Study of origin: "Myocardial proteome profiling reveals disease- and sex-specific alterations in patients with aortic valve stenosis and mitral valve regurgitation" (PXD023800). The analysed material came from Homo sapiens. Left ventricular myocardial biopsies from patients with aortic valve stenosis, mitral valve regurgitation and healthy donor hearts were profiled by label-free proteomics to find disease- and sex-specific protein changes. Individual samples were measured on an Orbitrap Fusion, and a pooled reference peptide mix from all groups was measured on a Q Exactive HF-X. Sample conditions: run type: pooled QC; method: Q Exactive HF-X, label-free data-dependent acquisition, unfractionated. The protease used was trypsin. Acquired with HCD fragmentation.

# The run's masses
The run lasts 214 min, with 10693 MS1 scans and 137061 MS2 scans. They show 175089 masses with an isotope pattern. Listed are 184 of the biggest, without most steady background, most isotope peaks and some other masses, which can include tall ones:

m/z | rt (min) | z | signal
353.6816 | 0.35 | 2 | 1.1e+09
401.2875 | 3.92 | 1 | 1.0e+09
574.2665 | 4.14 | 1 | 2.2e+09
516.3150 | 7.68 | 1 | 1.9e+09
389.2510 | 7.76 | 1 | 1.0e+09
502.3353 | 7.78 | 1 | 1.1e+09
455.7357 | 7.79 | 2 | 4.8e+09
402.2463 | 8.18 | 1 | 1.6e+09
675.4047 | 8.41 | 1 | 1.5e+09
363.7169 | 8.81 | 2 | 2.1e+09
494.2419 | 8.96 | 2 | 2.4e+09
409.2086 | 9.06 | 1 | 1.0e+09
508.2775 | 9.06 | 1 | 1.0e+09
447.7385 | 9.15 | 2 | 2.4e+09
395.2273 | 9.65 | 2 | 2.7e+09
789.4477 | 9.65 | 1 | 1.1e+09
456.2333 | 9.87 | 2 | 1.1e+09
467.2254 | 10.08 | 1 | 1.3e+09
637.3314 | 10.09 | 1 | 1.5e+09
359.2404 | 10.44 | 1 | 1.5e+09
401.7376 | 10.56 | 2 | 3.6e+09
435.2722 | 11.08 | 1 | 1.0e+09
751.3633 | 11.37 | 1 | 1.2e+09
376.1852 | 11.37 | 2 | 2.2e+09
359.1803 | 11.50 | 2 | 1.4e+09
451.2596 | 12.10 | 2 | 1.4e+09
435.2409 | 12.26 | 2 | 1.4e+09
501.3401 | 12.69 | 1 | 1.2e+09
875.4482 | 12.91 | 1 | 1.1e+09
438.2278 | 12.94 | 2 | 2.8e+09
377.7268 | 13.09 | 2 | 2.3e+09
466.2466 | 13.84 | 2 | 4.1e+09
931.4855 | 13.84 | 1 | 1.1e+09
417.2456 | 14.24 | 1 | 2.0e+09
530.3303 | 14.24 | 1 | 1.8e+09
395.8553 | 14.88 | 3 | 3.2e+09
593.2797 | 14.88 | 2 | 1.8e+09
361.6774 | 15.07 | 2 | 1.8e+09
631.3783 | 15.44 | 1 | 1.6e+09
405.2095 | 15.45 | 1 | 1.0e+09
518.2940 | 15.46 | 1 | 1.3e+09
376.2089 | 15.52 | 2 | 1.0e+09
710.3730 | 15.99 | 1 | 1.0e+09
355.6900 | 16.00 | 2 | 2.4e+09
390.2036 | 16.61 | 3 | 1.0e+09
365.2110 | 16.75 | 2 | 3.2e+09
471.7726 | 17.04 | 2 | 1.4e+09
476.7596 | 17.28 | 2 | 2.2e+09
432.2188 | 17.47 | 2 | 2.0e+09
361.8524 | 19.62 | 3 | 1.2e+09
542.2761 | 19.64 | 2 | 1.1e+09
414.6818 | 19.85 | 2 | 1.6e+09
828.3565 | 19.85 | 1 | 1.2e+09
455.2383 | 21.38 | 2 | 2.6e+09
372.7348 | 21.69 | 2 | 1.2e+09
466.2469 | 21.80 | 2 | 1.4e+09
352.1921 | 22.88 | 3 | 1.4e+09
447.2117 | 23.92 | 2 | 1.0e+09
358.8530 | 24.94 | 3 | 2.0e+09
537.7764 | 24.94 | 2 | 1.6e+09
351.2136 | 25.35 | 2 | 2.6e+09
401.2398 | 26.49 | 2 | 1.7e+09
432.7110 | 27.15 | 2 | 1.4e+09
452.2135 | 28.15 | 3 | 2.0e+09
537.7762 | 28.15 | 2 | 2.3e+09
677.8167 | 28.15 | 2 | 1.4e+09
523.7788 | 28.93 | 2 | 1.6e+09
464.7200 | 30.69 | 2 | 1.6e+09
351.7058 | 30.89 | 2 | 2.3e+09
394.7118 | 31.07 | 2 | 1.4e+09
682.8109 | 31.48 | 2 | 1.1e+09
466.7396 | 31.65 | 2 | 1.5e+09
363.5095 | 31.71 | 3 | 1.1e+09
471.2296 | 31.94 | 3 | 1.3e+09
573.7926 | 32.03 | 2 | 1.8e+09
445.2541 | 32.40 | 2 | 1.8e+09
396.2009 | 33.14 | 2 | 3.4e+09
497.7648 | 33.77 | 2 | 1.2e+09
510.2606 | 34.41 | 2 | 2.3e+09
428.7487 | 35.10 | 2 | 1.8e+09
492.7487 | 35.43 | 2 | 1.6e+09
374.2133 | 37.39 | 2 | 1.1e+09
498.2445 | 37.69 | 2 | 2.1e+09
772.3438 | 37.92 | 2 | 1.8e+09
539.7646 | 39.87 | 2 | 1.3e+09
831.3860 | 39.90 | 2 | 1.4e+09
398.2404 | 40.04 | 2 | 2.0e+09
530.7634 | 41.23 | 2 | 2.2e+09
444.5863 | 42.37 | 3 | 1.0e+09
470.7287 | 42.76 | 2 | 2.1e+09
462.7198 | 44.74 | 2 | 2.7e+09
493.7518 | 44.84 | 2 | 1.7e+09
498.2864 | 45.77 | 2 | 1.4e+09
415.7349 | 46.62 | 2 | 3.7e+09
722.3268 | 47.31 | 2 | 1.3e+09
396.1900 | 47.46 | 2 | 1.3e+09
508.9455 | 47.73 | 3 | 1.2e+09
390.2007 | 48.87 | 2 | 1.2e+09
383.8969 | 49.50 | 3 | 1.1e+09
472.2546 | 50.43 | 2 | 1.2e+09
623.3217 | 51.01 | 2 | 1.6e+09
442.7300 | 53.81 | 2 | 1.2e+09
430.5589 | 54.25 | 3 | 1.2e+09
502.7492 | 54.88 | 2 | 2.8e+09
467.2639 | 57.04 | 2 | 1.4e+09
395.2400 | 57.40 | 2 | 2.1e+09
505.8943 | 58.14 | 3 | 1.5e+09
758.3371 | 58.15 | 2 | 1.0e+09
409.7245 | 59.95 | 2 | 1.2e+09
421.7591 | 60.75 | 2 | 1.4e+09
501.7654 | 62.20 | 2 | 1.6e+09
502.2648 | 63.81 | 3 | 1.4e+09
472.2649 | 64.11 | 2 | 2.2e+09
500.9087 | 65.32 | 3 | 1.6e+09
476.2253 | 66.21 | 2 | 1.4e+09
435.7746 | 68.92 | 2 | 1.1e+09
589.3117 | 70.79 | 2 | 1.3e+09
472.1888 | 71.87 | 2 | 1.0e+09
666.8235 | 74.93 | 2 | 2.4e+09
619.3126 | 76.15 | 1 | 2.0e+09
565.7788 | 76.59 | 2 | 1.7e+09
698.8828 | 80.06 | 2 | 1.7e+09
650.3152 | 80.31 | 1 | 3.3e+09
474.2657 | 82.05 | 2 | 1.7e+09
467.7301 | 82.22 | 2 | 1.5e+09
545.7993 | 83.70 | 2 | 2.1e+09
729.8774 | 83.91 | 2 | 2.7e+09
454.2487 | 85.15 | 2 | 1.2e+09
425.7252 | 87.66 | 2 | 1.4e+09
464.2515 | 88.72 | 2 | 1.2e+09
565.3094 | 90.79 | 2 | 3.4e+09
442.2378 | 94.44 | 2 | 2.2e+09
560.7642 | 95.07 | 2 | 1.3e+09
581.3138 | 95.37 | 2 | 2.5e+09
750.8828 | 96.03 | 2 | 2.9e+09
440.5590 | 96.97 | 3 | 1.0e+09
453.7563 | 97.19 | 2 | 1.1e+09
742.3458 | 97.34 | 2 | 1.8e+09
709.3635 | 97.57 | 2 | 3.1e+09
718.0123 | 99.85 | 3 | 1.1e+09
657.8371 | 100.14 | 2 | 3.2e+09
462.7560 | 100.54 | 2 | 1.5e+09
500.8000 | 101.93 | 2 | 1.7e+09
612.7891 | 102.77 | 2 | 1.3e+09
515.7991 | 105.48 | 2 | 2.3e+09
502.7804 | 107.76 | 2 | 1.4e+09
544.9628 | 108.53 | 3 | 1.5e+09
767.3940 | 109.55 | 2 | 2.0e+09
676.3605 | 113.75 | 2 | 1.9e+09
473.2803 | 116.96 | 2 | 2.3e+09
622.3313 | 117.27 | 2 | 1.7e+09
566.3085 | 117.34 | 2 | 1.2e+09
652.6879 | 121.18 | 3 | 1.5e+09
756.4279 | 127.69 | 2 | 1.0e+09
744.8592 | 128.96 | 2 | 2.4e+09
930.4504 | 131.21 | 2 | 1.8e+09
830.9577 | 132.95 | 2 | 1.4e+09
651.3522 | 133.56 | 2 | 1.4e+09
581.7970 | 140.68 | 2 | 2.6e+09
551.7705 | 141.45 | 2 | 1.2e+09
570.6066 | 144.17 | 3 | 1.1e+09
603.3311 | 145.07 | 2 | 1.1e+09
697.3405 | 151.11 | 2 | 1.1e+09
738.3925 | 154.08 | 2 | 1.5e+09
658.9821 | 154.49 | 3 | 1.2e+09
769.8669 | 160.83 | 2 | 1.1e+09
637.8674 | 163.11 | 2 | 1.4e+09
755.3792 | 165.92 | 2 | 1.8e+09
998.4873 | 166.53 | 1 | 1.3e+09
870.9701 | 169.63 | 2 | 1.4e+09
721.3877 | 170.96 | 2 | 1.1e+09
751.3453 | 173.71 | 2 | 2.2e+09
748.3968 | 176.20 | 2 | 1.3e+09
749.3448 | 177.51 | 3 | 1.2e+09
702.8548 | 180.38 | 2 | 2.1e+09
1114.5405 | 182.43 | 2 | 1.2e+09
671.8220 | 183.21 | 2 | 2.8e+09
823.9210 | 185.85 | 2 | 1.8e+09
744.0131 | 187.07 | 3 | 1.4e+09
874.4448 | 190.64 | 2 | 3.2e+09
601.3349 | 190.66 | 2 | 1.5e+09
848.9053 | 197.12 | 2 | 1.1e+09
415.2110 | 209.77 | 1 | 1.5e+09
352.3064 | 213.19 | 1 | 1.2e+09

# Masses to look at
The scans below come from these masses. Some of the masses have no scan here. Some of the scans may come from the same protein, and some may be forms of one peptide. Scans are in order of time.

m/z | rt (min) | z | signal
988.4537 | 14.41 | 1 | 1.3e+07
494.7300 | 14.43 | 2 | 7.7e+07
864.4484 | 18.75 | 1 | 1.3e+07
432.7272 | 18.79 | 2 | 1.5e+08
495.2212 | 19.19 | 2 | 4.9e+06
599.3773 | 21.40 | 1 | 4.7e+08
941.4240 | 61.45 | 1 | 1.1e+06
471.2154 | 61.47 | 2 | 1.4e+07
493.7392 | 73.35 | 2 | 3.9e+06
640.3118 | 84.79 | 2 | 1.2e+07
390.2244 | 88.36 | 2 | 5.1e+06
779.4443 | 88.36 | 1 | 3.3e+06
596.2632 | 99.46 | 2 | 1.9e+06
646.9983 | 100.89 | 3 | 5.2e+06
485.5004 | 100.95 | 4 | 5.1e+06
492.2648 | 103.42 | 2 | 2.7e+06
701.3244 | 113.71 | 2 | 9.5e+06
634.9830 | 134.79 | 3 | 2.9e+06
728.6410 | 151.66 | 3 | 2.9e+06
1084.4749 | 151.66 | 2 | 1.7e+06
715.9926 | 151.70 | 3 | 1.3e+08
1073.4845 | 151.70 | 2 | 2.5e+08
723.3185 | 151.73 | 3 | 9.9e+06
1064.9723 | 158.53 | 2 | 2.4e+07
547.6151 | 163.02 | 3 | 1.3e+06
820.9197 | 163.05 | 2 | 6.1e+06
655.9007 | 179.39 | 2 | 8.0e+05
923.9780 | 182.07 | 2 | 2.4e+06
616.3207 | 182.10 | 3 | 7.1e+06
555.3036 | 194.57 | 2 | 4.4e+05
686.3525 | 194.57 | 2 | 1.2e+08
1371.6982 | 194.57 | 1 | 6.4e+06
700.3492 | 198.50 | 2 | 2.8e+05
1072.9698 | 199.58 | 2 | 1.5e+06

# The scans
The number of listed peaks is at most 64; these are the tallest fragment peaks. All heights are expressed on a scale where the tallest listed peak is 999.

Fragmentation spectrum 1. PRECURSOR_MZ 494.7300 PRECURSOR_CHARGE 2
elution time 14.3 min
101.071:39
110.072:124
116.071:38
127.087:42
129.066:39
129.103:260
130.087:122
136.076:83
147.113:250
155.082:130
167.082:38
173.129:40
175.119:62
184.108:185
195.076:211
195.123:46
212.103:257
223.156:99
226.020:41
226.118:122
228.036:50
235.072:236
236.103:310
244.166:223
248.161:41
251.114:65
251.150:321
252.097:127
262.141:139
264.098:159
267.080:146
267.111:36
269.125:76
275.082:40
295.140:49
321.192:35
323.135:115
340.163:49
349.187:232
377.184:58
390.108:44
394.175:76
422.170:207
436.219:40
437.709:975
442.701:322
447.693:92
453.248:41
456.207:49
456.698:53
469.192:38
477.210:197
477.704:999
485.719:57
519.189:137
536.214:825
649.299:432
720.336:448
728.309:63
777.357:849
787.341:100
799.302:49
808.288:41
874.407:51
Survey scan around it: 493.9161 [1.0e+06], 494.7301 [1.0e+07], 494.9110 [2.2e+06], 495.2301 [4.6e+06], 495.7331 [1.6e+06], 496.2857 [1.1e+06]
Interpreted peaks:
m/z 147.113: y1 +K
m/z 262.141: y2 +D
m/z 422.170: y3 +C[+57.0215]
m/z 536.214: y4 +N
m/z 649.299: y5 +L
m/z 720.336: y6 +A
m/z 777.357: y7 +G
m/z 874.407: y8 +P
m/z 437.709: y8 2+
m/z 212.103: b2 +NP
m/z 269.125: b3 +G
m/z 340.163: b4 +A
m/z 453.248: b5 +L
m/z 129.103: y1-H2O
m/z 130.087: y1-NH3
m/z 519.189: y4-NH3
m/z 195.076: b2-NH3
m/z 251.114: b3-H2O
m/z 252.097: b3-NH3
m/z 323.135: b4-NH3
m/z 436.219: b5-NH3
m/z 184.108: a2
m/z 101.071: internal GA-CO
m/z 127.087: internal PG-CO
m/z 129.066: internal GA
m/z 155.082: internal PG
m/z 226.118: internal PGA
m/z 275.082: internal NC[+57.0215]
m/z 390.108: internal NC[+57.0215]D
Putative IDs:
#1 NPGALNC[+57.0215]DK	firm

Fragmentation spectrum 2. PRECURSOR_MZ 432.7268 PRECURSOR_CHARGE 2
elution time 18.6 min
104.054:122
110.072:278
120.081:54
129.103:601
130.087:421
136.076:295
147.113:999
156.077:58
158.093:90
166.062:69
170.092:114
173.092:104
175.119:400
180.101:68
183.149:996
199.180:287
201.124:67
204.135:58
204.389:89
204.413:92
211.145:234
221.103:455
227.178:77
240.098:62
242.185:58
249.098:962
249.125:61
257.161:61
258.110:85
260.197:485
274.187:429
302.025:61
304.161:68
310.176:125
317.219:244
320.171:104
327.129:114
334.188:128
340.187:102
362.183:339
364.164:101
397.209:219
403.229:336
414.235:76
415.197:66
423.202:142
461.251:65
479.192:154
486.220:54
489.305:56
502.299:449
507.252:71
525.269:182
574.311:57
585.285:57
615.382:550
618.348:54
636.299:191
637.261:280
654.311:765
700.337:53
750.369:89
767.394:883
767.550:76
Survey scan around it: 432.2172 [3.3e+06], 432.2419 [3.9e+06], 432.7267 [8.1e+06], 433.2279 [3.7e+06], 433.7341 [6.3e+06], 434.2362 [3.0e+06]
Interpreted peaks:
m/z 147.113: y1 +K
m/z 310.176: y2 +Y
m/z 397.209: y3 +S
m/z 525.269: y4 +Q
m/z 654.311: y5 +E
m/z 767.394: y6 +L
m/z 211.145: b2 +PL
m/z 340.187: b3 +E
m/z 129.103: y1-H2O
m/z 130.087: y1-NH3
m/z 507.252: y4-H2O
m/z 636.299: y5-H2O
m/z 750.369: y6-NH3
m/z 700.337: b6-H2O
m/z 183.149: a2
m/z 136.076: imm. Y
Putative IDs:
#1 PLEQSYK	firm

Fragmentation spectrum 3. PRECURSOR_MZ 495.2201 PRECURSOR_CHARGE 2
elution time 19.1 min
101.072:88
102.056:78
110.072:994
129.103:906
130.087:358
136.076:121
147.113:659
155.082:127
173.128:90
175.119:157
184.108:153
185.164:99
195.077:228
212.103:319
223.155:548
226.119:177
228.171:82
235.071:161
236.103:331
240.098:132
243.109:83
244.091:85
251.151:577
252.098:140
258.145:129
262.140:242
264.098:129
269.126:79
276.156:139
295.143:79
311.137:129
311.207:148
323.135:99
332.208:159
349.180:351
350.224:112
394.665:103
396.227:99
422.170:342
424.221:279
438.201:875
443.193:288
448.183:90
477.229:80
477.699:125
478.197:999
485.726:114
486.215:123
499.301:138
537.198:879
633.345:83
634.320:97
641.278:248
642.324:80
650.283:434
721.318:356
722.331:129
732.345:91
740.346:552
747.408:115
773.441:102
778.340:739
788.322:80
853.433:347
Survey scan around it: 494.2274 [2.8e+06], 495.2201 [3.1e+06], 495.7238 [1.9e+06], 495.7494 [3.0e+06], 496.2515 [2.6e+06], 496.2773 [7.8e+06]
Relative to scan 1, the neutral mass is about 0.98 Da heavier. Shared peaks include that scan's b2, b3, y1, y2 and y3. Shifted by that mass, divided by the ion's charge: scan 1's y4 to 537.198, y5 to 650.283, y6 to 721.318, y7 to 778.340, y8 2+ to 438.201.
Interpreted peaks:
m/z 147.113: y1 +K
m/z 262.140: y2 +D
m/z 422.170: y3 +C[+57.0215]
m/z 537.198: y4 +N[+0.9840]
m/z 650.283: y5 +L
m/z 721.318: y6 +A
m/z 778.340: y7 +G
m/z 438.201: y8 2+ +P
m/z 212.103: b2 +NP
m/z 269.126: b3 +G
m/z 129.103: y1-H2O
m/z 130.087: y1-NH3
m/z 195.077: b2-NH3
m/z 252.098: b3-NH3
m/z 323.135: b4-NH3
m/z 184.108: a2
m/z 486.215: precursor-H2O 2+
m/z 226.119: internal PGA
Putative IDs:
#1 NPGALN[+0.9840]C[+57.0215]DK	firm

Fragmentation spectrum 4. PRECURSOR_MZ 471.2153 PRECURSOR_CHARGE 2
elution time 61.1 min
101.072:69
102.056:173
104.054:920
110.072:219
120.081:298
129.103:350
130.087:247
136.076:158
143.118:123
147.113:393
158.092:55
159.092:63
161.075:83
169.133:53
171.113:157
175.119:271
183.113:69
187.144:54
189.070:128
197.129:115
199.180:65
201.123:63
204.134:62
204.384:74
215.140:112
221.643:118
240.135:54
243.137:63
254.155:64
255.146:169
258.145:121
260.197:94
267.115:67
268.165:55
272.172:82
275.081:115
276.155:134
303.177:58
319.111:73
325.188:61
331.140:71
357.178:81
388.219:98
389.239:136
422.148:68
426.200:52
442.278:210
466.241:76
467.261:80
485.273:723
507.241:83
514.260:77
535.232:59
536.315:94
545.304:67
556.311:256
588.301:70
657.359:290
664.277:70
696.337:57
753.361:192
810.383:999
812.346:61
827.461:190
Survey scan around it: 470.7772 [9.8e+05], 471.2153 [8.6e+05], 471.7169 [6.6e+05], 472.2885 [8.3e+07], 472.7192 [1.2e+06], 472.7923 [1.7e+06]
Interpreted peaks:
m/z 147.113: y1 +K
m/z 276.155: y2 +E
m/z 389.239: y3 +L
m/z 536.315: y4 +F
m/z 696.337: y5 +C[+57.0215]
m/z 753.361: y6 +G
m/z 810.383: y7 +G
m/z 189.070: b2 +MG
m/z 129.103: y1-H2O
m/z 130.087: y1-NH3
m/z 258.145: y2-H2O
m/z 161.075: a2
m/z 275.081: internal GGC[+57.0215]
m/z 422.148: internal GGC[+57.0215]F
m/z 102.056: imm. E
m/z 104.054: imm. M
m/z 120.081: imm. F
Putative IDs:
#1 MGGC[+57.0215]FLEK	firm

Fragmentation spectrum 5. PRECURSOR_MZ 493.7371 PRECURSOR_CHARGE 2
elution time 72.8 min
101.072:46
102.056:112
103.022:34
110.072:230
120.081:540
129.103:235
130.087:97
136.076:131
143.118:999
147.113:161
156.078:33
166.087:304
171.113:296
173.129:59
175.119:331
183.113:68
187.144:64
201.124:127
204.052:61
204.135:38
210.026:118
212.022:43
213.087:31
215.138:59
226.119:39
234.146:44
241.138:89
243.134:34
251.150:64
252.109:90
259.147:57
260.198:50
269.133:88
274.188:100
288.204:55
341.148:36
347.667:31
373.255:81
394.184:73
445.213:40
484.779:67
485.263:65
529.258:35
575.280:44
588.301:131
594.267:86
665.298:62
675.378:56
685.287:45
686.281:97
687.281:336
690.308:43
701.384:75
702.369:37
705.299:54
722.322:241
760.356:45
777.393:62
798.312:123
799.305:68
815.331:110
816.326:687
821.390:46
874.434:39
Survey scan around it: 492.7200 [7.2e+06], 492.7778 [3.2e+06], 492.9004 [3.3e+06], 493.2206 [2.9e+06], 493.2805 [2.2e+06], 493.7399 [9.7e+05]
Interpreted peaks:
m/z 166.087: y1 +F
m/z 252.109: b2 +NH
m/z 594.267: b5 +QDV
m/z 665.298: b6 +A
m/z 722.322: b7 +G
m/z 821.390: b8 +V
m/z 705.299: b7-NH3
m/z 101.072: imm. Q
m/z 110.072: imm. H
m/z 120.081: imm. F
Putative IDs:
#1 NHQDVAGVF	fair

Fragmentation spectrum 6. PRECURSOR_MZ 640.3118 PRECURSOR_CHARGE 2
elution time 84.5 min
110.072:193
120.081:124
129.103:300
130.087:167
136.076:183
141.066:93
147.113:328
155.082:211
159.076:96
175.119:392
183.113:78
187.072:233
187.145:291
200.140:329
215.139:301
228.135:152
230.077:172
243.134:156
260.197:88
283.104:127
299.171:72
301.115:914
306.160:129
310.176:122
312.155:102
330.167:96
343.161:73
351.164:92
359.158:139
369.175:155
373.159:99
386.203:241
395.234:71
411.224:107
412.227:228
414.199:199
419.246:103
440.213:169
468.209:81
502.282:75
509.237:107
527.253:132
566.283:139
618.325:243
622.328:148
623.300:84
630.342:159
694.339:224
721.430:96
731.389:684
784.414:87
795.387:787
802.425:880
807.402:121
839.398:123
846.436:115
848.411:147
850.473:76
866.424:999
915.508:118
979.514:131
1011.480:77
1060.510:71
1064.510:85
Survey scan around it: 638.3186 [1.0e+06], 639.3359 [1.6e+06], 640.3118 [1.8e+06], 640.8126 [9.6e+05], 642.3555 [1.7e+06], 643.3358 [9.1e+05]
Interpreted peaks:
m/z 175.119: y1 +R
m/z 306.160: y2 +M
m/z 419.246: y3 +L
m/z 566.283: y4 +M[+15.9949]
m/z 694.339: y5 +Q
m/z 795.387: y6 +T
m/z 866.424: y7 +A
m/z 979.514: y8 +L
m/z 187.072: b2 +AD
m/z 301.115: b3 +N
m/z 414.199: b4 +L
m/z 502.282: y4-CH4SO
m/z 630.342: y5-CH4SO
m/z 731.389: y6-CH4SO
m/z 802.425: y7-CH4SO
m/z 848.411: y7-H2O
m/z 915.508: y8-CH4SO
m/z 283.104: b3-H2O
m/z 468.209: b5-NH3
m/z 159.076: a2
m/z 386.203: a4
m/z 299.171: internal NLA
m/z 343.161: internal DNL
Putative IDs:
#1 ADNLATQM[+15.9949]LMR	firm

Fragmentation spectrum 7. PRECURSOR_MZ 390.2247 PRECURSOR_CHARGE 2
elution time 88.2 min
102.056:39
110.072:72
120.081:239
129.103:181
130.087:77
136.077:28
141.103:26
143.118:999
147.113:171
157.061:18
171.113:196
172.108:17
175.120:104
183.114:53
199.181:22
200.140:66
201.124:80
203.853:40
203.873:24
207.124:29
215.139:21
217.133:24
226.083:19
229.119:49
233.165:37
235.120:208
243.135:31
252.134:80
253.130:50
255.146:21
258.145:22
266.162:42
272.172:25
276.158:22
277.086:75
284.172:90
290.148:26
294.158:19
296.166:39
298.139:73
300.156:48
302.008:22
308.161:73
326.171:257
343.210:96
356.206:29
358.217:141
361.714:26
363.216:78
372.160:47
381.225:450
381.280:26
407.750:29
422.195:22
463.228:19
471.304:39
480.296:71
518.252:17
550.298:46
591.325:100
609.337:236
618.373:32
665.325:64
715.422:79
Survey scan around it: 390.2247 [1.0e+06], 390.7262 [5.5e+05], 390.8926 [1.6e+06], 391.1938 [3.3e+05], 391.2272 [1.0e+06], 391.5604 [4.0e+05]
Interpreted peaks:
m/z 147.113: y1 +K
m/z 284.172: y2 +H
m/z 381.225: y3 +P
m/z 480.296: y4 +V
m/z 609.337: y5 +E
m/z 361.714: y6 2+ +I
m/z 171.113: b2 +GI
m/z 300.156: b3 +E
m/z 129.103: y1-H2O
m/z 130.087: y1-NH3
m/z 266.162: y2-H2O
m/z 363.216: y3-H2O
m/z 591.325: y5-H2O
m/z 296.166: y5-H2O 2+
m/z 143.118: a2
m/z 201.124: internal EV-CO
m/z 207.124: internal PH-CO
m/z 215.139: internal IE-CO
m/z 229.119: internal EV
m/z 235.120: internal PH
m/z 243.135: internal IE
m/z 308.161: internal EVP-H2O
m/z 326.171: internal EVP
m/z 463.228: internal EVPH
m/z 102.056: imm. E
m/z 110.072: imm. H
Putative IDs:
#1 GIEVPHK	firm

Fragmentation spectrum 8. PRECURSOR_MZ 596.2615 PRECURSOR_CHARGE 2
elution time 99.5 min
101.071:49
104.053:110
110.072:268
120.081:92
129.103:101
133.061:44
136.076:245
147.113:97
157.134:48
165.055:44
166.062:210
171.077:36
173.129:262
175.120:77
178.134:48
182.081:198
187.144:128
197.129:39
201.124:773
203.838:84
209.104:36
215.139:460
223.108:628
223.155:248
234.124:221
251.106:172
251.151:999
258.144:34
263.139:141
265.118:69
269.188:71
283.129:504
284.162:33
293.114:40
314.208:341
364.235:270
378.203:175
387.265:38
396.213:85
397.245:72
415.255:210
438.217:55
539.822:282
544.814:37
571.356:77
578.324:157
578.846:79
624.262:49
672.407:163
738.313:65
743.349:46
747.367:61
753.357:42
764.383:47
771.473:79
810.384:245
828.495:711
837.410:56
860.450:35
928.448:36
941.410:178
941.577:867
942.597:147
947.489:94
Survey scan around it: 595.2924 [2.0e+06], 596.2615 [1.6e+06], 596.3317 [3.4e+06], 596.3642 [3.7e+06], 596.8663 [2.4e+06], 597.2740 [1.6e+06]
Relative to scan 4, the neutral mass is about 250.09 Da heavier. The peaks in common include scan 4's y1, y6 and y7.
Interpreted peaks:
m/z 147.113: y1 +K
m/z 753.357: y6
m/z 810.384: y7 +G
m/z 941.410: y8 +M
m/z 251.106: b2 +SY
m/z 129.103: y1-H2O
m/z 258.144: y2-H2O
m/z 223.108: a2
m/z 104.053: imm. M
m/z 120.081: imm. F
m/z 136.076: imm. Y
Putative IDs:
#1 SYMGGC[+57.0215]FLEK	tentative

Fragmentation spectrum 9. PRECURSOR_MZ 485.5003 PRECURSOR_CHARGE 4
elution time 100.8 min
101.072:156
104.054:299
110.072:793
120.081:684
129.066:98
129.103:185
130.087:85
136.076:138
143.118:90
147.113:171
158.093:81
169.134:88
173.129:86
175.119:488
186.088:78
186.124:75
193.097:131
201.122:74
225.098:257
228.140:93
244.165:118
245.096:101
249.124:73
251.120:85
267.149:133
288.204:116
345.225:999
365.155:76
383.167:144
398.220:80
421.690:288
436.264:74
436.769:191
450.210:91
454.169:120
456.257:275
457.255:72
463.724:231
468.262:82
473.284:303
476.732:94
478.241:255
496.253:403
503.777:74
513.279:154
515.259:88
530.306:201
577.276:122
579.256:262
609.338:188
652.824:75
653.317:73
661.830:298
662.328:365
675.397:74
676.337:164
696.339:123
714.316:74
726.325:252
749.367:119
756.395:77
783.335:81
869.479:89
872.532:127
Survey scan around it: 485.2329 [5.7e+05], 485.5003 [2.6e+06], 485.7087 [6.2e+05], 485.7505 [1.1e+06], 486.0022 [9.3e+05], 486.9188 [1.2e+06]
Interpreted peaks:
m/z 175.119: y1 +R
m/z 288.204: y2 +L
m/z 345.225: y3 +G
m/z 473.284: y4 +Q
m/z 530.306: y5 +G
m/z 225.098: b2 +HS
m/z 383.167: b4 +AS
m/z 496.253: b5 +L
m/z 609.338: b6 +I
m/z 503.777: b9 2+ +FLH
m/z 661.830: b13 2+
m/z 158.093: y1-NH3
m/z 456.257: y4-NH3
m/z 513.279: y5-NH3
m/z 365.155: b4-H2O
m/z 478.241: b5-H2O
m/z 652.824: b13-H2O 2+
m/z 696.339: b14-H2O 2+
m/z 173.129: internal SL-CO
m/z 186.088: internal GQ
m/z 201.122: internal SL
m/z 398.220: internal FLH
m/z 101.072: imm. Q
m/z 110.072: imm. H
m/z 120.081: imm. F
m/z 662.328: b13 2+ 13C
Putative IDs:
#1 HSASLIFLHGSGDSGQGLR	firm

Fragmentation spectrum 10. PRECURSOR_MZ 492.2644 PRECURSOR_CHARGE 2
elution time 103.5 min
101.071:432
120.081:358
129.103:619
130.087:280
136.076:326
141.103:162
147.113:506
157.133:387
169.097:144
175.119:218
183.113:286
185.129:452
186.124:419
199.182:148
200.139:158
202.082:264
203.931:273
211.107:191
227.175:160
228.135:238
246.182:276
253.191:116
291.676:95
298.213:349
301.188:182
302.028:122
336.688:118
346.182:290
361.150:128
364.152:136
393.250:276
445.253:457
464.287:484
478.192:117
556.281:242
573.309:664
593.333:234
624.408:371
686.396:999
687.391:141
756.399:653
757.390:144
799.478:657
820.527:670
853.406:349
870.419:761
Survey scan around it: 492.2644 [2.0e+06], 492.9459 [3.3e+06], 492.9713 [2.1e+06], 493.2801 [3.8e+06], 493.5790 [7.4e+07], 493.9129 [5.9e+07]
Interpreted peaks:
m/z 147.113: y1 +K
m/z 246.182: y2 +V
m/z 393.250: y3 +F
m/z 464.287: y4 +A
m/z 593.333: y5 +E
m/z 756.399: y6 +Y
m/z 228.135: b2 +IN
m/z 129.103: y1-H2O
m/z 130.087: y1-NH3
m/z 853.406: y7-NH3
m/z 211.107: b2-NH3
m/z 200.139: a2
m/z 364.152: internal YEA
m/z 478.192: internal NYEA
m/z 120.081: imm. F
m/z 136.076: imm. Y
Putative IDs:
#1 INYEAFVK	firm

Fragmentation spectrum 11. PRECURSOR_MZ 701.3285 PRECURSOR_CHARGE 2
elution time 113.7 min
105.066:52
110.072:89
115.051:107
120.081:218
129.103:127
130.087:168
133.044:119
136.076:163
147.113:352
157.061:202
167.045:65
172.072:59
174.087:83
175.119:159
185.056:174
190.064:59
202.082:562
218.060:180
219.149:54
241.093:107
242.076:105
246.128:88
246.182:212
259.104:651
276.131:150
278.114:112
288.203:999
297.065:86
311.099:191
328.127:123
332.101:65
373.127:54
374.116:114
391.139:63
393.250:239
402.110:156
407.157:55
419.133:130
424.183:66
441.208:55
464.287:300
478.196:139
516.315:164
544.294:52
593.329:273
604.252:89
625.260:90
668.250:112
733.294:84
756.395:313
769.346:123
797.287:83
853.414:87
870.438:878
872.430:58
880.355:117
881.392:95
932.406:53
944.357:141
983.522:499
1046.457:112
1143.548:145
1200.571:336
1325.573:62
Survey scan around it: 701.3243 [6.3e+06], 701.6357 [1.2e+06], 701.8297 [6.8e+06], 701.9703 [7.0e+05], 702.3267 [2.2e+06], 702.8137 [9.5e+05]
Relative to scan 10, this peptide measures about 418.13 Da heavier. Shared peaks include scan 10's y1, y2, y3, y4, y5 and y6.
Interpreted peaks:
m/z 147.113: y1 +K
m/z 246.182: y2 +V
m/z 393.250: y3 +F
m/z 464.287: y4 +A
m/z 593.329: y5 +E
m/z 756.395: y6 +Y
m/z 870.438: y7 +N
m/z 983.522: y8 +I
m/z 1143.548: y9 +C[+57.0215]
m/z 1200.571: y10 +G
m/z 202.082: b2 +SN
m/z 259.104: b3 +G
m/z 419.133: b4 +C[+57.0215]
m/z 129.103: y1-H2O
m/z 130.087: y1-NH3
m/z 853.414: y7-NH3
m/z 185.056: b2-NH3
m/z 241.093: b3-H2O
m/z 242.076: b3-NH3
m/z 402.110: b4-NH3
m/z 174.087: a2
m/z 391.139: a4
m/z 172.072: internal NG
m/z 190.064: internal GC[+57.0215]-CO
m/z 218.060: internal GC[+57.0215]
m/z 278.114: internal NY
m/z 332.101: internal NGC[+57.0215]
m/z 407.157: internal NYE
m/z 478.196: internal NYEA
m/z 120.081: imm. F
m/z 133.044: imm. C(cam)
m/z 136.076: imm. Y
Putative IDs:
#1 SNGC[+57.0215]INYEAFVK	firm

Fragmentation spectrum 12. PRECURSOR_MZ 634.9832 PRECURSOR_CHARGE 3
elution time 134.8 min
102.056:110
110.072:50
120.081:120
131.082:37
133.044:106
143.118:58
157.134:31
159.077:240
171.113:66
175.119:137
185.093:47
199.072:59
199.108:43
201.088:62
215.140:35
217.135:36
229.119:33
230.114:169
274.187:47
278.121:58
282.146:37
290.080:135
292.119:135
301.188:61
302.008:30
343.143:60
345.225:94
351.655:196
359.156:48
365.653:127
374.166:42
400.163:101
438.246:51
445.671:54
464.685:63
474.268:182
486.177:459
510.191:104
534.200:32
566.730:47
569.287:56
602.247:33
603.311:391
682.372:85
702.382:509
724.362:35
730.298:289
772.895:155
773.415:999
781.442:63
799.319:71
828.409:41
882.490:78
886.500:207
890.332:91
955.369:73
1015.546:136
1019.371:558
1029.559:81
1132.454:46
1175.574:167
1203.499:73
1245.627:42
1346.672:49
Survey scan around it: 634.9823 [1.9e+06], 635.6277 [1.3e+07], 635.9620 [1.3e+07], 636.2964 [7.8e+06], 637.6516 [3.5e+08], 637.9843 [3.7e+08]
Interpreted peaks:
m/z 301.188: y3 +GPK
m/z 438.246: y4 +H
m/z 569.287: y5 +M
m/z 682.372: y6 +L
m/z 781.442: y7 +V
m/z 882.490: y8 +T
m/z 1029.559: y9 +F
m/z 1245.627: y11 +SE
m/z 1346.672: y12 +T
m/z 724.362: y13 2+ +T
m/z 772.895: y14 2+ +P
m/z 159.077: b2 +TG
m/z 230.114: b3 +A
m/z 359.156: b4 +E
m/z 828.409: y15-H2O 2+
m/z 131.082: a2
m/z 102.056: imm. E
m/z 110.072: imm. H
m/z 120.081: imm. F
Putative IDs:
#1 TGAEPTTSEFTVLMHGPK	firm

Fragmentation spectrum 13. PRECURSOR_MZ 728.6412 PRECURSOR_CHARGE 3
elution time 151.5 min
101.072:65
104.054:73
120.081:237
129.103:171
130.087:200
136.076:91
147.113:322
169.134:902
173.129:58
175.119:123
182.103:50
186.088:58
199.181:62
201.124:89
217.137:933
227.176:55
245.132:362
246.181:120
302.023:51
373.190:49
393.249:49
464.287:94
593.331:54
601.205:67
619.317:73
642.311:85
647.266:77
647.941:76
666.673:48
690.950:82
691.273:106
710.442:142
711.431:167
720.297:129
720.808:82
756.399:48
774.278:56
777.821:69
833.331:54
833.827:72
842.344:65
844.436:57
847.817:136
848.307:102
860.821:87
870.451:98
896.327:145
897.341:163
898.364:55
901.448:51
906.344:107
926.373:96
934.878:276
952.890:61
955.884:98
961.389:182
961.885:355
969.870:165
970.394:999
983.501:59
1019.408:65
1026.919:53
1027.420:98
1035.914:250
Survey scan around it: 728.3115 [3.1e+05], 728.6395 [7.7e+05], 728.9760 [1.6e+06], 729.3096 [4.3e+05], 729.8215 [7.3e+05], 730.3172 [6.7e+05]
Against scan 11, the neutral mass is about 782.26 Da heavier. The peaks in common include that scan's y1, y2, y3, y4, y5, y6 and y7.
Interpreted peaks:
m/z 147.113: y1 +K
m/z 246.181: y2 +V
m/z 393.249: y3 +F
m/z 464.287: y4 +A
m/z 593.331: y5 +E
m/z 756.399: y6 +Y
m/z 870.451: y7 +N
m/z 777.821: y13 2+
m/z 842.344: y14 2+ +E
m/z 934.878: y16 2+ +GQ
m/z 970.394: y17 2+ +A
m/z 647.266: y17 3+
m/z 1035.914: y18 2+ +M
m/z 690.950: y18 3+
m/z 245.132: b2 +LM
m/z 373.190: b4 +AG
m/z 129.103: y1-H2O
m/z 130.087: y1-NH3
m/z 833.331: y14-H2O 2+
m/z 833.827: y14-NH3 2+
m/z 926.373: y16-NH3 2+
m/z 961.389: y17-H2O 2+
m/z 961.885: y17-NH3 2+
m/z 1026.919: y18-H2O 2+
m/z 217.137: a2
m/z 186.088: internal GQ
m/z 101.072: imm. Q
m/z 104.054: imm. M
m/z 120.081: imm. F
m/z 136.076: imm. Y
m/z 1027.420: y18-H2O 2+ 13C
Putative IDs:
#1 LMAGQEDSNGC[+57.0215]INYEAFVK with a calcium ion in place of two protons (+37.947 Da) (unlocalised)	good

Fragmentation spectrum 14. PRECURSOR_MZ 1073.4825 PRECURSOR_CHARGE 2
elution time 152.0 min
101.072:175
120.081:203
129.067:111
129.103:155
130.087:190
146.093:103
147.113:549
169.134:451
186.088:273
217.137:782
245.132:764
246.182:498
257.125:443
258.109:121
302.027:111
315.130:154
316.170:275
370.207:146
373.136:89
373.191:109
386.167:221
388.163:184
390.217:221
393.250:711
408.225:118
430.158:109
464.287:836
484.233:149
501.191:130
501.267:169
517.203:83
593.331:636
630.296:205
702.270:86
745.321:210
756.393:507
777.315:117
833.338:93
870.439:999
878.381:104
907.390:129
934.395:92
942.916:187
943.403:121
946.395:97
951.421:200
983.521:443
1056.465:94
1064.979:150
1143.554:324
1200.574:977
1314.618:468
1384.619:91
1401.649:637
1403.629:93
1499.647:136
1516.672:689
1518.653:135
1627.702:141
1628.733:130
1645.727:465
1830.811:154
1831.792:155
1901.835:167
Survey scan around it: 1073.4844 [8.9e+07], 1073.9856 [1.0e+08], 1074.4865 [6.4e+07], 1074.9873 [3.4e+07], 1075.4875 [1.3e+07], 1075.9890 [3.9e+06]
Relative to scan 13, this peptide measures about 37.95 Da lighter. The peaks in common include that scan's b4, y1, y2, y3, y4, y5, y6 and y7. Shifted by that mass, divided by the ion's charge: scan 13's y17 2+ to 951.421.
Interpreted peaks:
m/z 147.113: y1 +K
m/z 246.182: y2 +V
m/z 393.250: y3 +F
m/z 464.287: y4 +A
m/z 593.331: y5 +E
m/z 756.393: y6 +Y
m/z 870.439: y7 +N
m/z 983.521: y8 +I
m/z 1143.554: y9 +C[+57.0215]
m/z 1200.574: y10 +G
m/z 1314.618: y11 +N
m/z 1401.649: y12 +S
m/z 1516.672: y13 +D
m/z 1645.727: y14 +E
m/z 1830.811: y16 +GQ
m/z 1901.835: y17 +A
m/z 951.421: y17 2+
m/z 245.132: b2 +LM
m/z 316.170: b3 +A
m/z 373.191: b4 +G
m/z 630.296: b6 +QE
m/z 745.321: b7 +D
m/z 946.395: b9 +SN
m/z 129.103: y1-H2O
m/z 130.087: y1-NH3
m/z 1384.619: y12-NH3
m/z 1499.647: y13-NH3
m/z 1627.702: y14-H2O
m/z 878.381: y15-H2O 2+
m/z 907.390: y16-NH3 2+
m/z 942.916: y17-NH3 2+
m/z 217.137: a2
m/z 1064.979: precursor-NH3 2+
m/z 129.067: internal AG
m/z 186.088: internal GQ
m/z 257.125: internal AGQ
m/z 258.109: internal QE
m/z 315.130: internal GQE
m/z 373.136: internal QED
m/z 386.167: internal AGQE
m/z 388.163: internal C[+57.0215]IN
m/z 430.158: internal GQED
m/z 101.072: imm. Q
m/z 120.081: imm. F
Putative IDs:
#1 LMAGQEDSNGC[+57.0215]INYEAFVK	firm

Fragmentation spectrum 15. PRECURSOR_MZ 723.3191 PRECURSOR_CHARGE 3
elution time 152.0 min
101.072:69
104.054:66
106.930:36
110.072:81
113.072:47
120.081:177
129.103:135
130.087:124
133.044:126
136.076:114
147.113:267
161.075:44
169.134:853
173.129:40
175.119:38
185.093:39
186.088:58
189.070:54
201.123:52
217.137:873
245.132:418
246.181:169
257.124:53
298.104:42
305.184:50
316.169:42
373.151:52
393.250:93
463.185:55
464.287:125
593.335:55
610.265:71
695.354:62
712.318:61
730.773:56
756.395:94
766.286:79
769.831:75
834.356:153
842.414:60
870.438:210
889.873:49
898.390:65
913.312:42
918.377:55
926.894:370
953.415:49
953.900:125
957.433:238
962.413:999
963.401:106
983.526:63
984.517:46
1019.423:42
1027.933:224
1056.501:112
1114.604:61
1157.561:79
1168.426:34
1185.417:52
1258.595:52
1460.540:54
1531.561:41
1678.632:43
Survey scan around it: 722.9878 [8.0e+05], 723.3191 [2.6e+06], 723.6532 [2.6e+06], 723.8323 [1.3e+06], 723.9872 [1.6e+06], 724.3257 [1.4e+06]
Compared with scan 14, this peptide measures about 21.99 Da heavier. Recurring here: scan 14's y1, y2, y3, y4, y5, y6, y7 and y8. Shifted by that mass, divided by the ion's charge: scan 14's y17 2+ to 962.413.
Interpreted peaks:
m/z 147.113: y1 +K
m/z 246.181: y2 +V
m/z 393.250: y3 +F
m/z 464.287: y4 +A
m/z 593.335: y5 +E
m/z 756.395: y6 +Y
m/z 870.438: y7 +N
m/z 983.526: y8 +I
m/z 769.831: y13 2+
m/z 834.356: y14 2+ +E
m/z 898.390: y15 2+ +Q
m/z 926.894: y16 2+ +G
m/z 962.413: y17 2+ +A
m/z 1027.933: y18 2+ +M
m/z 245.132: b2 +LM
m/z 316.169: b3 +A
m/z 1185.417: b11
m/z 129.103: y1-H2O
m/z 130.087: y1-NH3
m/z 889.873: y15-NH3 2+
m/z 918.377: y16-NH3 2+
m/z 953.415: y17-H2O 2+
m/z 953.900: y17-NH3 2+
m/z 1019.423: y18-NH3 2+
m/z 217.137: a2
m/z 186.088: internal GQ
m/z 257.124: internal AGQ
m/z 101.072: imm. Q
m/z 104.054: imm. M
m/z 120.081: imm. F
m/z 133.044: imm. C(cam)
m/z 136.076: imm. Y
Putative IDs:
#1 LMAGQEDSNGC[+57.0215]INYEAFVK, carrying a sodium ion in place of a proton (+21.982 Da) at an undetermined site	good

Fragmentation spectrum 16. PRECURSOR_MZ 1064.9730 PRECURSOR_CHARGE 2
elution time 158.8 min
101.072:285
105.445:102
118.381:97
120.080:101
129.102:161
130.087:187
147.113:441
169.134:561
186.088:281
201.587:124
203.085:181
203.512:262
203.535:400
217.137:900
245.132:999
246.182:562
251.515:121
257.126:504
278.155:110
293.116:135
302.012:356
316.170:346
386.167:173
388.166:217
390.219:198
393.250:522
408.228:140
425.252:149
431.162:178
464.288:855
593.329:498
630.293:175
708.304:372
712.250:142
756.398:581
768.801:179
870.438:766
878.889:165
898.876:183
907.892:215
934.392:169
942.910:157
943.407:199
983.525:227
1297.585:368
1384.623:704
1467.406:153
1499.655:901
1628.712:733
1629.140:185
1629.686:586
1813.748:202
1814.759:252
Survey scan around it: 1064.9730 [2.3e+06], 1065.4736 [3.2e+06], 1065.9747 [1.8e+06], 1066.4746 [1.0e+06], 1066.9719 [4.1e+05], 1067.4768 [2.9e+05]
Compared with scan 14, the neutral mass is about 17.02 Da lighter. The peaks in common include scan 14's y1, y2, y3, y4, y5, y6, y7 and y8. Moved by the same mass, divided by the ion's charge: that scan's y11 to 1297.585, y12 to 1384.623, y13 to 1499.655, y14 to 1628.712, y17 2+ to 942.910.
Interpreted peaks:
m/z 147.113: y1 +K
m/z 246.182: y2 +V
m/z 393.250: y3 +F
m/z 464.288: y4 +A
m/z 593.329: y5 +E
m/z 756.398: y6 +Y
m/z 870.438: y7 +N
m/z 983.525: y8 +I
m/z 1297.585: y11 +N[-17.0265]GC[+57.0215]
m/z 1384.623: y12 +S
m/z 1499.655: y13 +D
m/z 1628.712: y14 +E
m/z 878.889: y15 2+ +Q
m/z 942.910: y17 2+ +AG
m/z 245.132: b2 +LM
m/z 316.170: b3 +A
m/z 630.293: b6 +GQE
m/z 129.102: y1-H2O
m/z 130.087: y1-NH3
m/z 898.876: y16-NH3 2+
m/z 934.392: y17-NH3 2+
m/z 217.137: a2
m/z 186.088: internal GQ
m/z 203.085: internal MA
m/z 257.126: internal AGQ
m/z 293.116: internal YE
m/z 386.167: internal AGQE
m/z 388.166: internal C[+57.0215]IN
m/z 101.072: imm. Q
m/z 120.080: imm. F
m/z 943.407: y17 2+ 13C
Putative IDs:
#1 LMAGQEDSN[-17.0265]GC[+57.0215]INYEAFVK	fair

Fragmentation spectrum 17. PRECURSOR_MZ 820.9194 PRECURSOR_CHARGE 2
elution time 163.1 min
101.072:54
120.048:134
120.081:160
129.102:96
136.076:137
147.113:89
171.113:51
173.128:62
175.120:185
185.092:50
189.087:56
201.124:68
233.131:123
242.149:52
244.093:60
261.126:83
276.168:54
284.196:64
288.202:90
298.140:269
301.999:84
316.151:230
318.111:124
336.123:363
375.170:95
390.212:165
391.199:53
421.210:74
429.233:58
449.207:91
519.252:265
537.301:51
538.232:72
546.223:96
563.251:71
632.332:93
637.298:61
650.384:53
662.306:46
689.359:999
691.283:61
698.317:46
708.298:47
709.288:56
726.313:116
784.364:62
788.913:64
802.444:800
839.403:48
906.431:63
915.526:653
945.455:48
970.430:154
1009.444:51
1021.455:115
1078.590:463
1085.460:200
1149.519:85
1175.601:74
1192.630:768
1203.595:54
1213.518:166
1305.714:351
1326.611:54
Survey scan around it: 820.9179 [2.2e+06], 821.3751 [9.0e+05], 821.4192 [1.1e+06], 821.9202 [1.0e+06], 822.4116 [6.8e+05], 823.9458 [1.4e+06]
Interpreted peaks:
m/z 175.120: y1 +R
m/z 276.168: y2 +T
m/z 390.212: y3 +N
m/z 519.252: y4 +E
m/z 632.332: y5 +L
m/z 689.359: y6 +G
m/z 802.444: y7 +L
m/z 915.526: y8 +L
m/z 1078.590: y9 +Y
m/z 1192.630: y10 +N
m/z 1305.714: y11 +I
m/z 189.087: b2 +ST
m/z 336.123: b3 +M[+15.9949]
m/z 449.207: b4 +I
m/z 563.251: b5 +N
m/z 726.313: b6 +Y
m/z 839.403: b7 +L
m/z 1175.601: y10-NH3
m/z 318.111: b3-H2O
m/z 546.223: b5-NH3
m/z 708.298: b6-H2O
m/z 709.288: b6-NH3
m/z 421.210: a4
m/z 698.317: a6
m/z 171.113: internal LG
m/z 233.131: internal M[+15.9949]I-CO
m/z 244.093: internal EN
m/z 261.126: internal M[+15.9949]I
m/z 284.196: internal LLG
m/z 375.170: internal M[+15.9949]IN
m/z 391.199: internal INY
m/z 538.232: internal M[+15.9949]INY
m/z 136.076: imm. Y
Putative IDs:
#1 STM[+15.9949]INYLLGLENTR	firm
Likely co-fragmented peptide: DSLLQDGEFSM[+15.9949]DLR/2 at m/z 821.37, with y2 288.202, b3 316.151, b4 429.233, y5 637.298, y6 784.364, y8 970.430, y9 1085.460, y10 1213.518

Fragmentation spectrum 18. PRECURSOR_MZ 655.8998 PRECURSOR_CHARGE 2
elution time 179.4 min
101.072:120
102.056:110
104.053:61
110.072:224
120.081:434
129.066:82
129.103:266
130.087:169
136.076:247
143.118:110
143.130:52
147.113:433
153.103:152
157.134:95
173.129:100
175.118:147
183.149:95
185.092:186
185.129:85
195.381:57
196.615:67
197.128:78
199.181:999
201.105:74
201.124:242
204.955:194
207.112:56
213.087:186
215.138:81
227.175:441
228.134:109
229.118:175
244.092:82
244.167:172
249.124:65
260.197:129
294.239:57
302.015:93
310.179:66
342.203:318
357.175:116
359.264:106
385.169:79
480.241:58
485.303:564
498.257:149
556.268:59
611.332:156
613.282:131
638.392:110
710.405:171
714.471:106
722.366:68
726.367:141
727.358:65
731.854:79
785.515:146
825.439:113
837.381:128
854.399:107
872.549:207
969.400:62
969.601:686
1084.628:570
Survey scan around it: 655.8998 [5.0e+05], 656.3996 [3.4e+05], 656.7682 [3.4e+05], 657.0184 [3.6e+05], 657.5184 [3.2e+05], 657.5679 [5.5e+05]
Interpreted peaks:
m/z 147.113: y1 +K
m/z 260.197: y2 +L
m/z 359.264: y3 +V
m/z 714.471: y6 +EII
m/z 785.515: y7 +A
m/z 872.549: y8 +S
m/z 969.601: y9 +P
m/z 485.303: y9 2+
m/z 1084.628: y10 +D
m/z 227.175: b2 +LL
m/z 342.203: b3 +D
m/z 726.367: b7
m/z 129.103: y1-H2O
m/z 130.087: y1-NH3
m/z 199.181: a2
m/z 185.092: internal PS
m/z 201.124: internal LD-CO
m/z 213.087: internal DP
m/z 229.118: internal LD
m/z 385.169: internal PSAE
m/z 498.257: internal PSAEI
m/z 102.056: imm. E
Putative IDs:
#1 LLDPSAEIIVLK	firm

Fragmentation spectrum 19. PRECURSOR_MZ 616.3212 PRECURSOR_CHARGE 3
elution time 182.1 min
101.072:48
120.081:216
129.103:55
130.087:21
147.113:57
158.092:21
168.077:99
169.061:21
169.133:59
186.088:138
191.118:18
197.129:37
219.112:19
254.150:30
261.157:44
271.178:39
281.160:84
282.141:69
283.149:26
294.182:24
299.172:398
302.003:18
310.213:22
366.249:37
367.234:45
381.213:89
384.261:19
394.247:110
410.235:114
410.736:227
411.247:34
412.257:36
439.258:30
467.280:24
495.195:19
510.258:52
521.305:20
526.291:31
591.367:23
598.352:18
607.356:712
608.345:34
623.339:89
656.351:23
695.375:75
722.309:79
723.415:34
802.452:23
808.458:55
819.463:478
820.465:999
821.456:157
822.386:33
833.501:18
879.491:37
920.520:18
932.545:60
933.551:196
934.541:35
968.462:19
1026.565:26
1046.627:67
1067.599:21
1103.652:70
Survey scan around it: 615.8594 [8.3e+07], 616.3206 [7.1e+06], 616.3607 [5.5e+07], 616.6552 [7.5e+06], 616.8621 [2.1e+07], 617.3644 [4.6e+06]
Interpreted peaks:
m/z 147.113: y1 +K
m/z 261.157: y2 +N
m/z 521.305: y4 +FL
m/z 608.345: y5 +S
m/z 695.375: y6 +S
m/z 808.458: y7 +L
m/z 879.491: y8 +A
m/z 1026.565: y9 +F
m/z 495.195: b4
m/z 968.462: b9
m/z 129.103: y1-H2O
m/z 130.087: y1-NH3
m/z 101.072: imm. Q
m/z 120.081: imm. F
Putative IDs:
#1 NHQDVAGVFALSSFLNK	good
Likely co-fragmented peptide: QGLLPVLESFK/2 at m/z 615.86, with b2 186.088, y2 294.182, b3 299.172, y3 381.213, b4 412.257, y4 510.258, y5 623.339, y7 819.463, y8 932.545

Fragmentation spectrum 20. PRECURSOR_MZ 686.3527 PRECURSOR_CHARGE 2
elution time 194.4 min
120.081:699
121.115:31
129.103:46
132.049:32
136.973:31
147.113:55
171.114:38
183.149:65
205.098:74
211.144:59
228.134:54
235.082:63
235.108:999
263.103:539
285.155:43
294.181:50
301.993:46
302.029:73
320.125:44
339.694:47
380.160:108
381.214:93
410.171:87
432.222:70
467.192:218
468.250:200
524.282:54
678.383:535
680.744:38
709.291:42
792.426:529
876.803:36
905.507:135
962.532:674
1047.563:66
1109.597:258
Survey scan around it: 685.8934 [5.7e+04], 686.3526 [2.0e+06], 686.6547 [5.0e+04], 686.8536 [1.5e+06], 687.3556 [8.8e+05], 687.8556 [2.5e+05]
Interpreted peaks:
m/z 147.113: y1 +K
m/z 294.181: y2 +F
m/z 381.214: y3 +S
m/z 468.250: y4 +S
m/z 678.383: y6 +PI
m/z 339.694: y6 2+
m/z 792.426: y7 +N
m/z 905.507: y8 +I
m/z 962.532: y9 +G
m/z 1109.597: y10 +F
m/z 263.103: b2 +DF
m/z 410.171: b3 +F
m/z 467.192: b4 +G
m/z 129.103: y1-H2O
m/z 235.108: a2
m/z 171.114: internal GI
m/z 183.149: internal PI-CO
m/z 205.098: internal FG
m/z 211.144: internal PI
m/z 228.134: internal IN
m/z 285.155: internal GIN
m/z 432.222: internal FGIN
m/z 120.081: imm. F
Putative IDs:
#1 DFFGINPISSFK	firm

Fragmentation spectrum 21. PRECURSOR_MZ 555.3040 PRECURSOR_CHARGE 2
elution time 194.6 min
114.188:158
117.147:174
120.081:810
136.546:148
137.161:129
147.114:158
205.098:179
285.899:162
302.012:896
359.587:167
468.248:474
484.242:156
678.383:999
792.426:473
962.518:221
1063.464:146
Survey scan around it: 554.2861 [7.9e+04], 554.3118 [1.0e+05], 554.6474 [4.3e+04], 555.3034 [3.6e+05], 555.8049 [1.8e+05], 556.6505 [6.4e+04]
Against scan 20, the neutral mass is about 262.10 Da lighter. The two peak together, so the shorter may have broken off the longer in the ion source. Recurring here: that scan's y1, y4, y6 and y7. Moved by the same mass: that scan's b4 to 205.098 (b2 here).
Interpreted peaks:
m/z 147.114: y1 +K
m/z 468.248: y4 +SSF
m/z 678.383: y6 +PI
m/z 792.426: y7 +N
m/z 205.098: b2 +FG
m/z 120.081: imm. F
Putative IDs:
#1 FGINPISSFK	firm

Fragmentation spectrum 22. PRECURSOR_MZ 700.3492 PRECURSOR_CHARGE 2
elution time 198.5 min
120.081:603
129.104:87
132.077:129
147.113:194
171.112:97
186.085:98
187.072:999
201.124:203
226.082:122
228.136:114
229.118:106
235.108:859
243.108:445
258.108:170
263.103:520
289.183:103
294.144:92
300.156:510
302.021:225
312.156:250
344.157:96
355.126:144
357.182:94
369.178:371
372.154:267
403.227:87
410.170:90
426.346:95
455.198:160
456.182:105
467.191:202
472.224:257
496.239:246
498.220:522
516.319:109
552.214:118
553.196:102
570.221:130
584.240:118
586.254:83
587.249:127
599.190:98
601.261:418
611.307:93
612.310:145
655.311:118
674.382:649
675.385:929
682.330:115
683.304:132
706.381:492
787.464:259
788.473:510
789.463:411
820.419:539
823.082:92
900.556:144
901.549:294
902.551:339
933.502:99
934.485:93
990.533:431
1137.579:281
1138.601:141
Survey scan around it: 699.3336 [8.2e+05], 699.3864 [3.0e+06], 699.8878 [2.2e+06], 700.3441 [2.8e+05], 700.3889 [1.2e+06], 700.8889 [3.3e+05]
Interpreted peaks:
m/z 147.113: y1 +K
m/z 496.239: y4 +S[+27.9949]SF
m/z 706.381: y6 +PI
m/z 820.419: y7 +N
m/z 933.502: y8 +I
m/z 990.533: y9 +G
m/z 1137.579: y10 +F
m/z 263.103: b2 +DF
m/z 410.170: b3 +F
m/z 467.191: b4 +G
m/z 129.104: y1-H2O
m/z 235.108: a2
m/z 120.081: imm. F
Putative IDs:
#1 DFFGINPIS[+27.9949]SFK	tentative
#2 DFFGINPISS[+27.9949]FK	tentative

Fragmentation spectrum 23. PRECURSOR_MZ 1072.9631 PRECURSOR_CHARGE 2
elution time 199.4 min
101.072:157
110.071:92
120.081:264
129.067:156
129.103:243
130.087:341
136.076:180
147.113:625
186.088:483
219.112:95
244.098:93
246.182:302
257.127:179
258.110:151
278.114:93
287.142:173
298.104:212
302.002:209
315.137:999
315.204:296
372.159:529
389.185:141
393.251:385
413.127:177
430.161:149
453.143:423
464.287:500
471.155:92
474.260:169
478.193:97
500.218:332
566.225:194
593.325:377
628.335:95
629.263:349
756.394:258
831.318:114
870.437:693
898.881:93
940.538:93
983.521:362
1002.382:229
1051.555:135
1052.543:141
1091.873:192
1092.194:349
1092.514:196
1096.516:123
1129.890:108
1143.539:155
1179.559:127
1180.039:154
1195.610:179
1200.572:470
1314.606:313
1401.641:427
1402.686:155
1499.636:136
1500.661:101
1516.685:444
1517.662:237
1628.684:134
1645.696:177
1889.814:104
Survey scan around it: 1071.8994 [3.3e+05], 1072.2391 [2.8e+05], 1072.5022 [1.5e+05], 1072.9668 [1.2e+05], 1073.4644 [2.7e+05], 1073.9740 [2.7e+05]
Interpreted peaks: none
Putative IDs: unassigned

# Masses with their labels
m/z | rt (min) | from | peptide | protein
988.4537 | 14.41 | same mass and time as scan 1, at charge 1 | NPGALNC[+57.0215]DK | SRL
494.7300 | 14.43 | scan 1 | NPGALNC[+57.0215]DK | SRL
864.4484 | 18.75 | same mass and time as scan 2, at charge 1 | PLEQSYK | SRL
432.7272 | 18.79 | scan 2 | PLEQSYK | SRL
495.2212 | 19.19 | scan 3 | NPGALN[+0.9840]C[+57.0215]DK | SRL
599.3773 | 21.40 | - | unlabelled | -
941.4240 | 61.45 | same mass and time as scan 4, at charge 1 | MGGC[+57.0215]FLEK | SRL
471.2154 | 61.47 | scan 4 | MGGC[+57.0215]FLEK | SRL
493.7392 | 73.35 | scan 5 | NHQDVAGVF (uncertain) | LYPLAL1, if the peptide is right
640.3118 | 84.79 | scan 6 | ADNLATQM[+15.9949]LMR | SRL
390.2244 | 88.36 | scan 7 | GIEVPHK | SRL
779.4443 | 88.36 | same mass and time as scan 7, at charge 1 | GIEVPHK | SRL
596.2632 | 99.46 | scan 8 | SYMGGC[+57.0215]FLEK (uncertain) | SRL, if the peptide is right
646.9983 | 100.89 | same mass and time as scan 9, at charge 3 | HSASLIFLHGSGDSGQGLR | LYPLAL1
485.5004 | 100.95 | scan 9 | HSASLIFLHGSGDSGQGLR | LYPLAL1
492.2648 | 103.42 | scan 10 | INYEAFVK | MYL3 (or a close relative)
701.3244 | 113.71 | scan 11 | SNGC[+57.0215]INYEAFVK | MYL3 (or a close relative)
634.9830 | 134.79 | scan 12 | TGAEPTTSEFTVLMHGPK | SRL
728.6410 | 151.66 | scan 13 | LMAGQEDSNGC[+57.0215]INYEAFVK and a calcium ion in place of two protons (+37.947 Da), position not fixed by the fragments | MYL3 (or a close relative)
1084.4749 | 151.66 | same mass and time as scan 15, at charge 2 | LMAGQEDSNGC[+57.0215]INYEAFVK and a sodium ion in place of a proton (+21.982 Da), position not fixed by the fragments | MYL3 (or a close relative)
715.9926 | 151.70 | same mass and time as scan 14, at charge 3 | LMAGQEDSNGC[+57.0215]INYEAFVK | MYL3 (or a close relative)
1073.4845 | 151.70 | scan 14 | LMAGQEDSNGC[+57.0215]INYEAFVK | MYL3 (or a close relative)
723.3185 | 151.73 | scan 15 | LMAGQEDSNGC[+57.0215]INYEAFVK with a sodium ion in place of a proton (+21.982 Da) (unlocalised) | MYL3 (or a close relative)
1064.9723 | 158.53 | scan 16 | LMAGQEDSN[-17.0265]GC[+57.0215]INYEAFVK (uncertain) | MYL3 (or a close relative), if the peptide is right
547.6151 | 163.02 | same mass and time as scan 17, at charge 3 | STM[+15.9949]INYLLGLENTR | SRL
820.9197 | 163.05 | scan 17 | STM[+15.9949]INYLLGLENTR | SRL
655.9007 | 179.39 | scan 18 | LLDPSAEIIVLK | USP28
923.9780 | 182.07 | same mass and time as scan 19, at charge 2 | NHQDVAGVFALSSFLNK | LYPLAL1
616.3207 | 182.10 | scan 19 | NHQDVAGVFALSSFLNK | LYPLAL1
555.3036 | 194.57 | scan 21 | FGINPISSFK | SRL
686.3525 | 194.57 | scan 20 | DFFGINPISSFK | SRL
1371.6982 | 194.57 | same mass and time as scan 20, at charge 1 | DFFGINPISSFK | SRL
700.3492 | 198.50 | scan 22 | DFFGINPIS[+27.9949]SFK (site uncertain) | SRL
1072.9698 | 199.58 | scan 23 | unlabelled | -

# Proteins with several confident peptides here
- Scans 1, 2, 3, 4, 6, 7, 12, 17, 20, 21 and 22: 9 peptides of Sarcalumenin (SRL, Q86TD4). These scans cover residues 70-76, 107-120, 125-142, 175-181, 257-267, 403-414, 423-430 and 451-459 of its 473 residues. Scan 8 may belong here too.
- Scans 9 and 19: 2 peptides of Lysophospholipase-like protein 1 (LYPLAL1, Q5VWZ2). These scans cover residues 20-38 and 137-153 of its 237 residues. Scan 5 may belong here too.
- Scans 10, 11, 13, 14 and 15: 3 peptides of Myosin light chain 3 (MYL3, P08590). These scans cover residues 172-190 of its 195 residues. Each could also come from a close relative. Scan 16 may belong here too.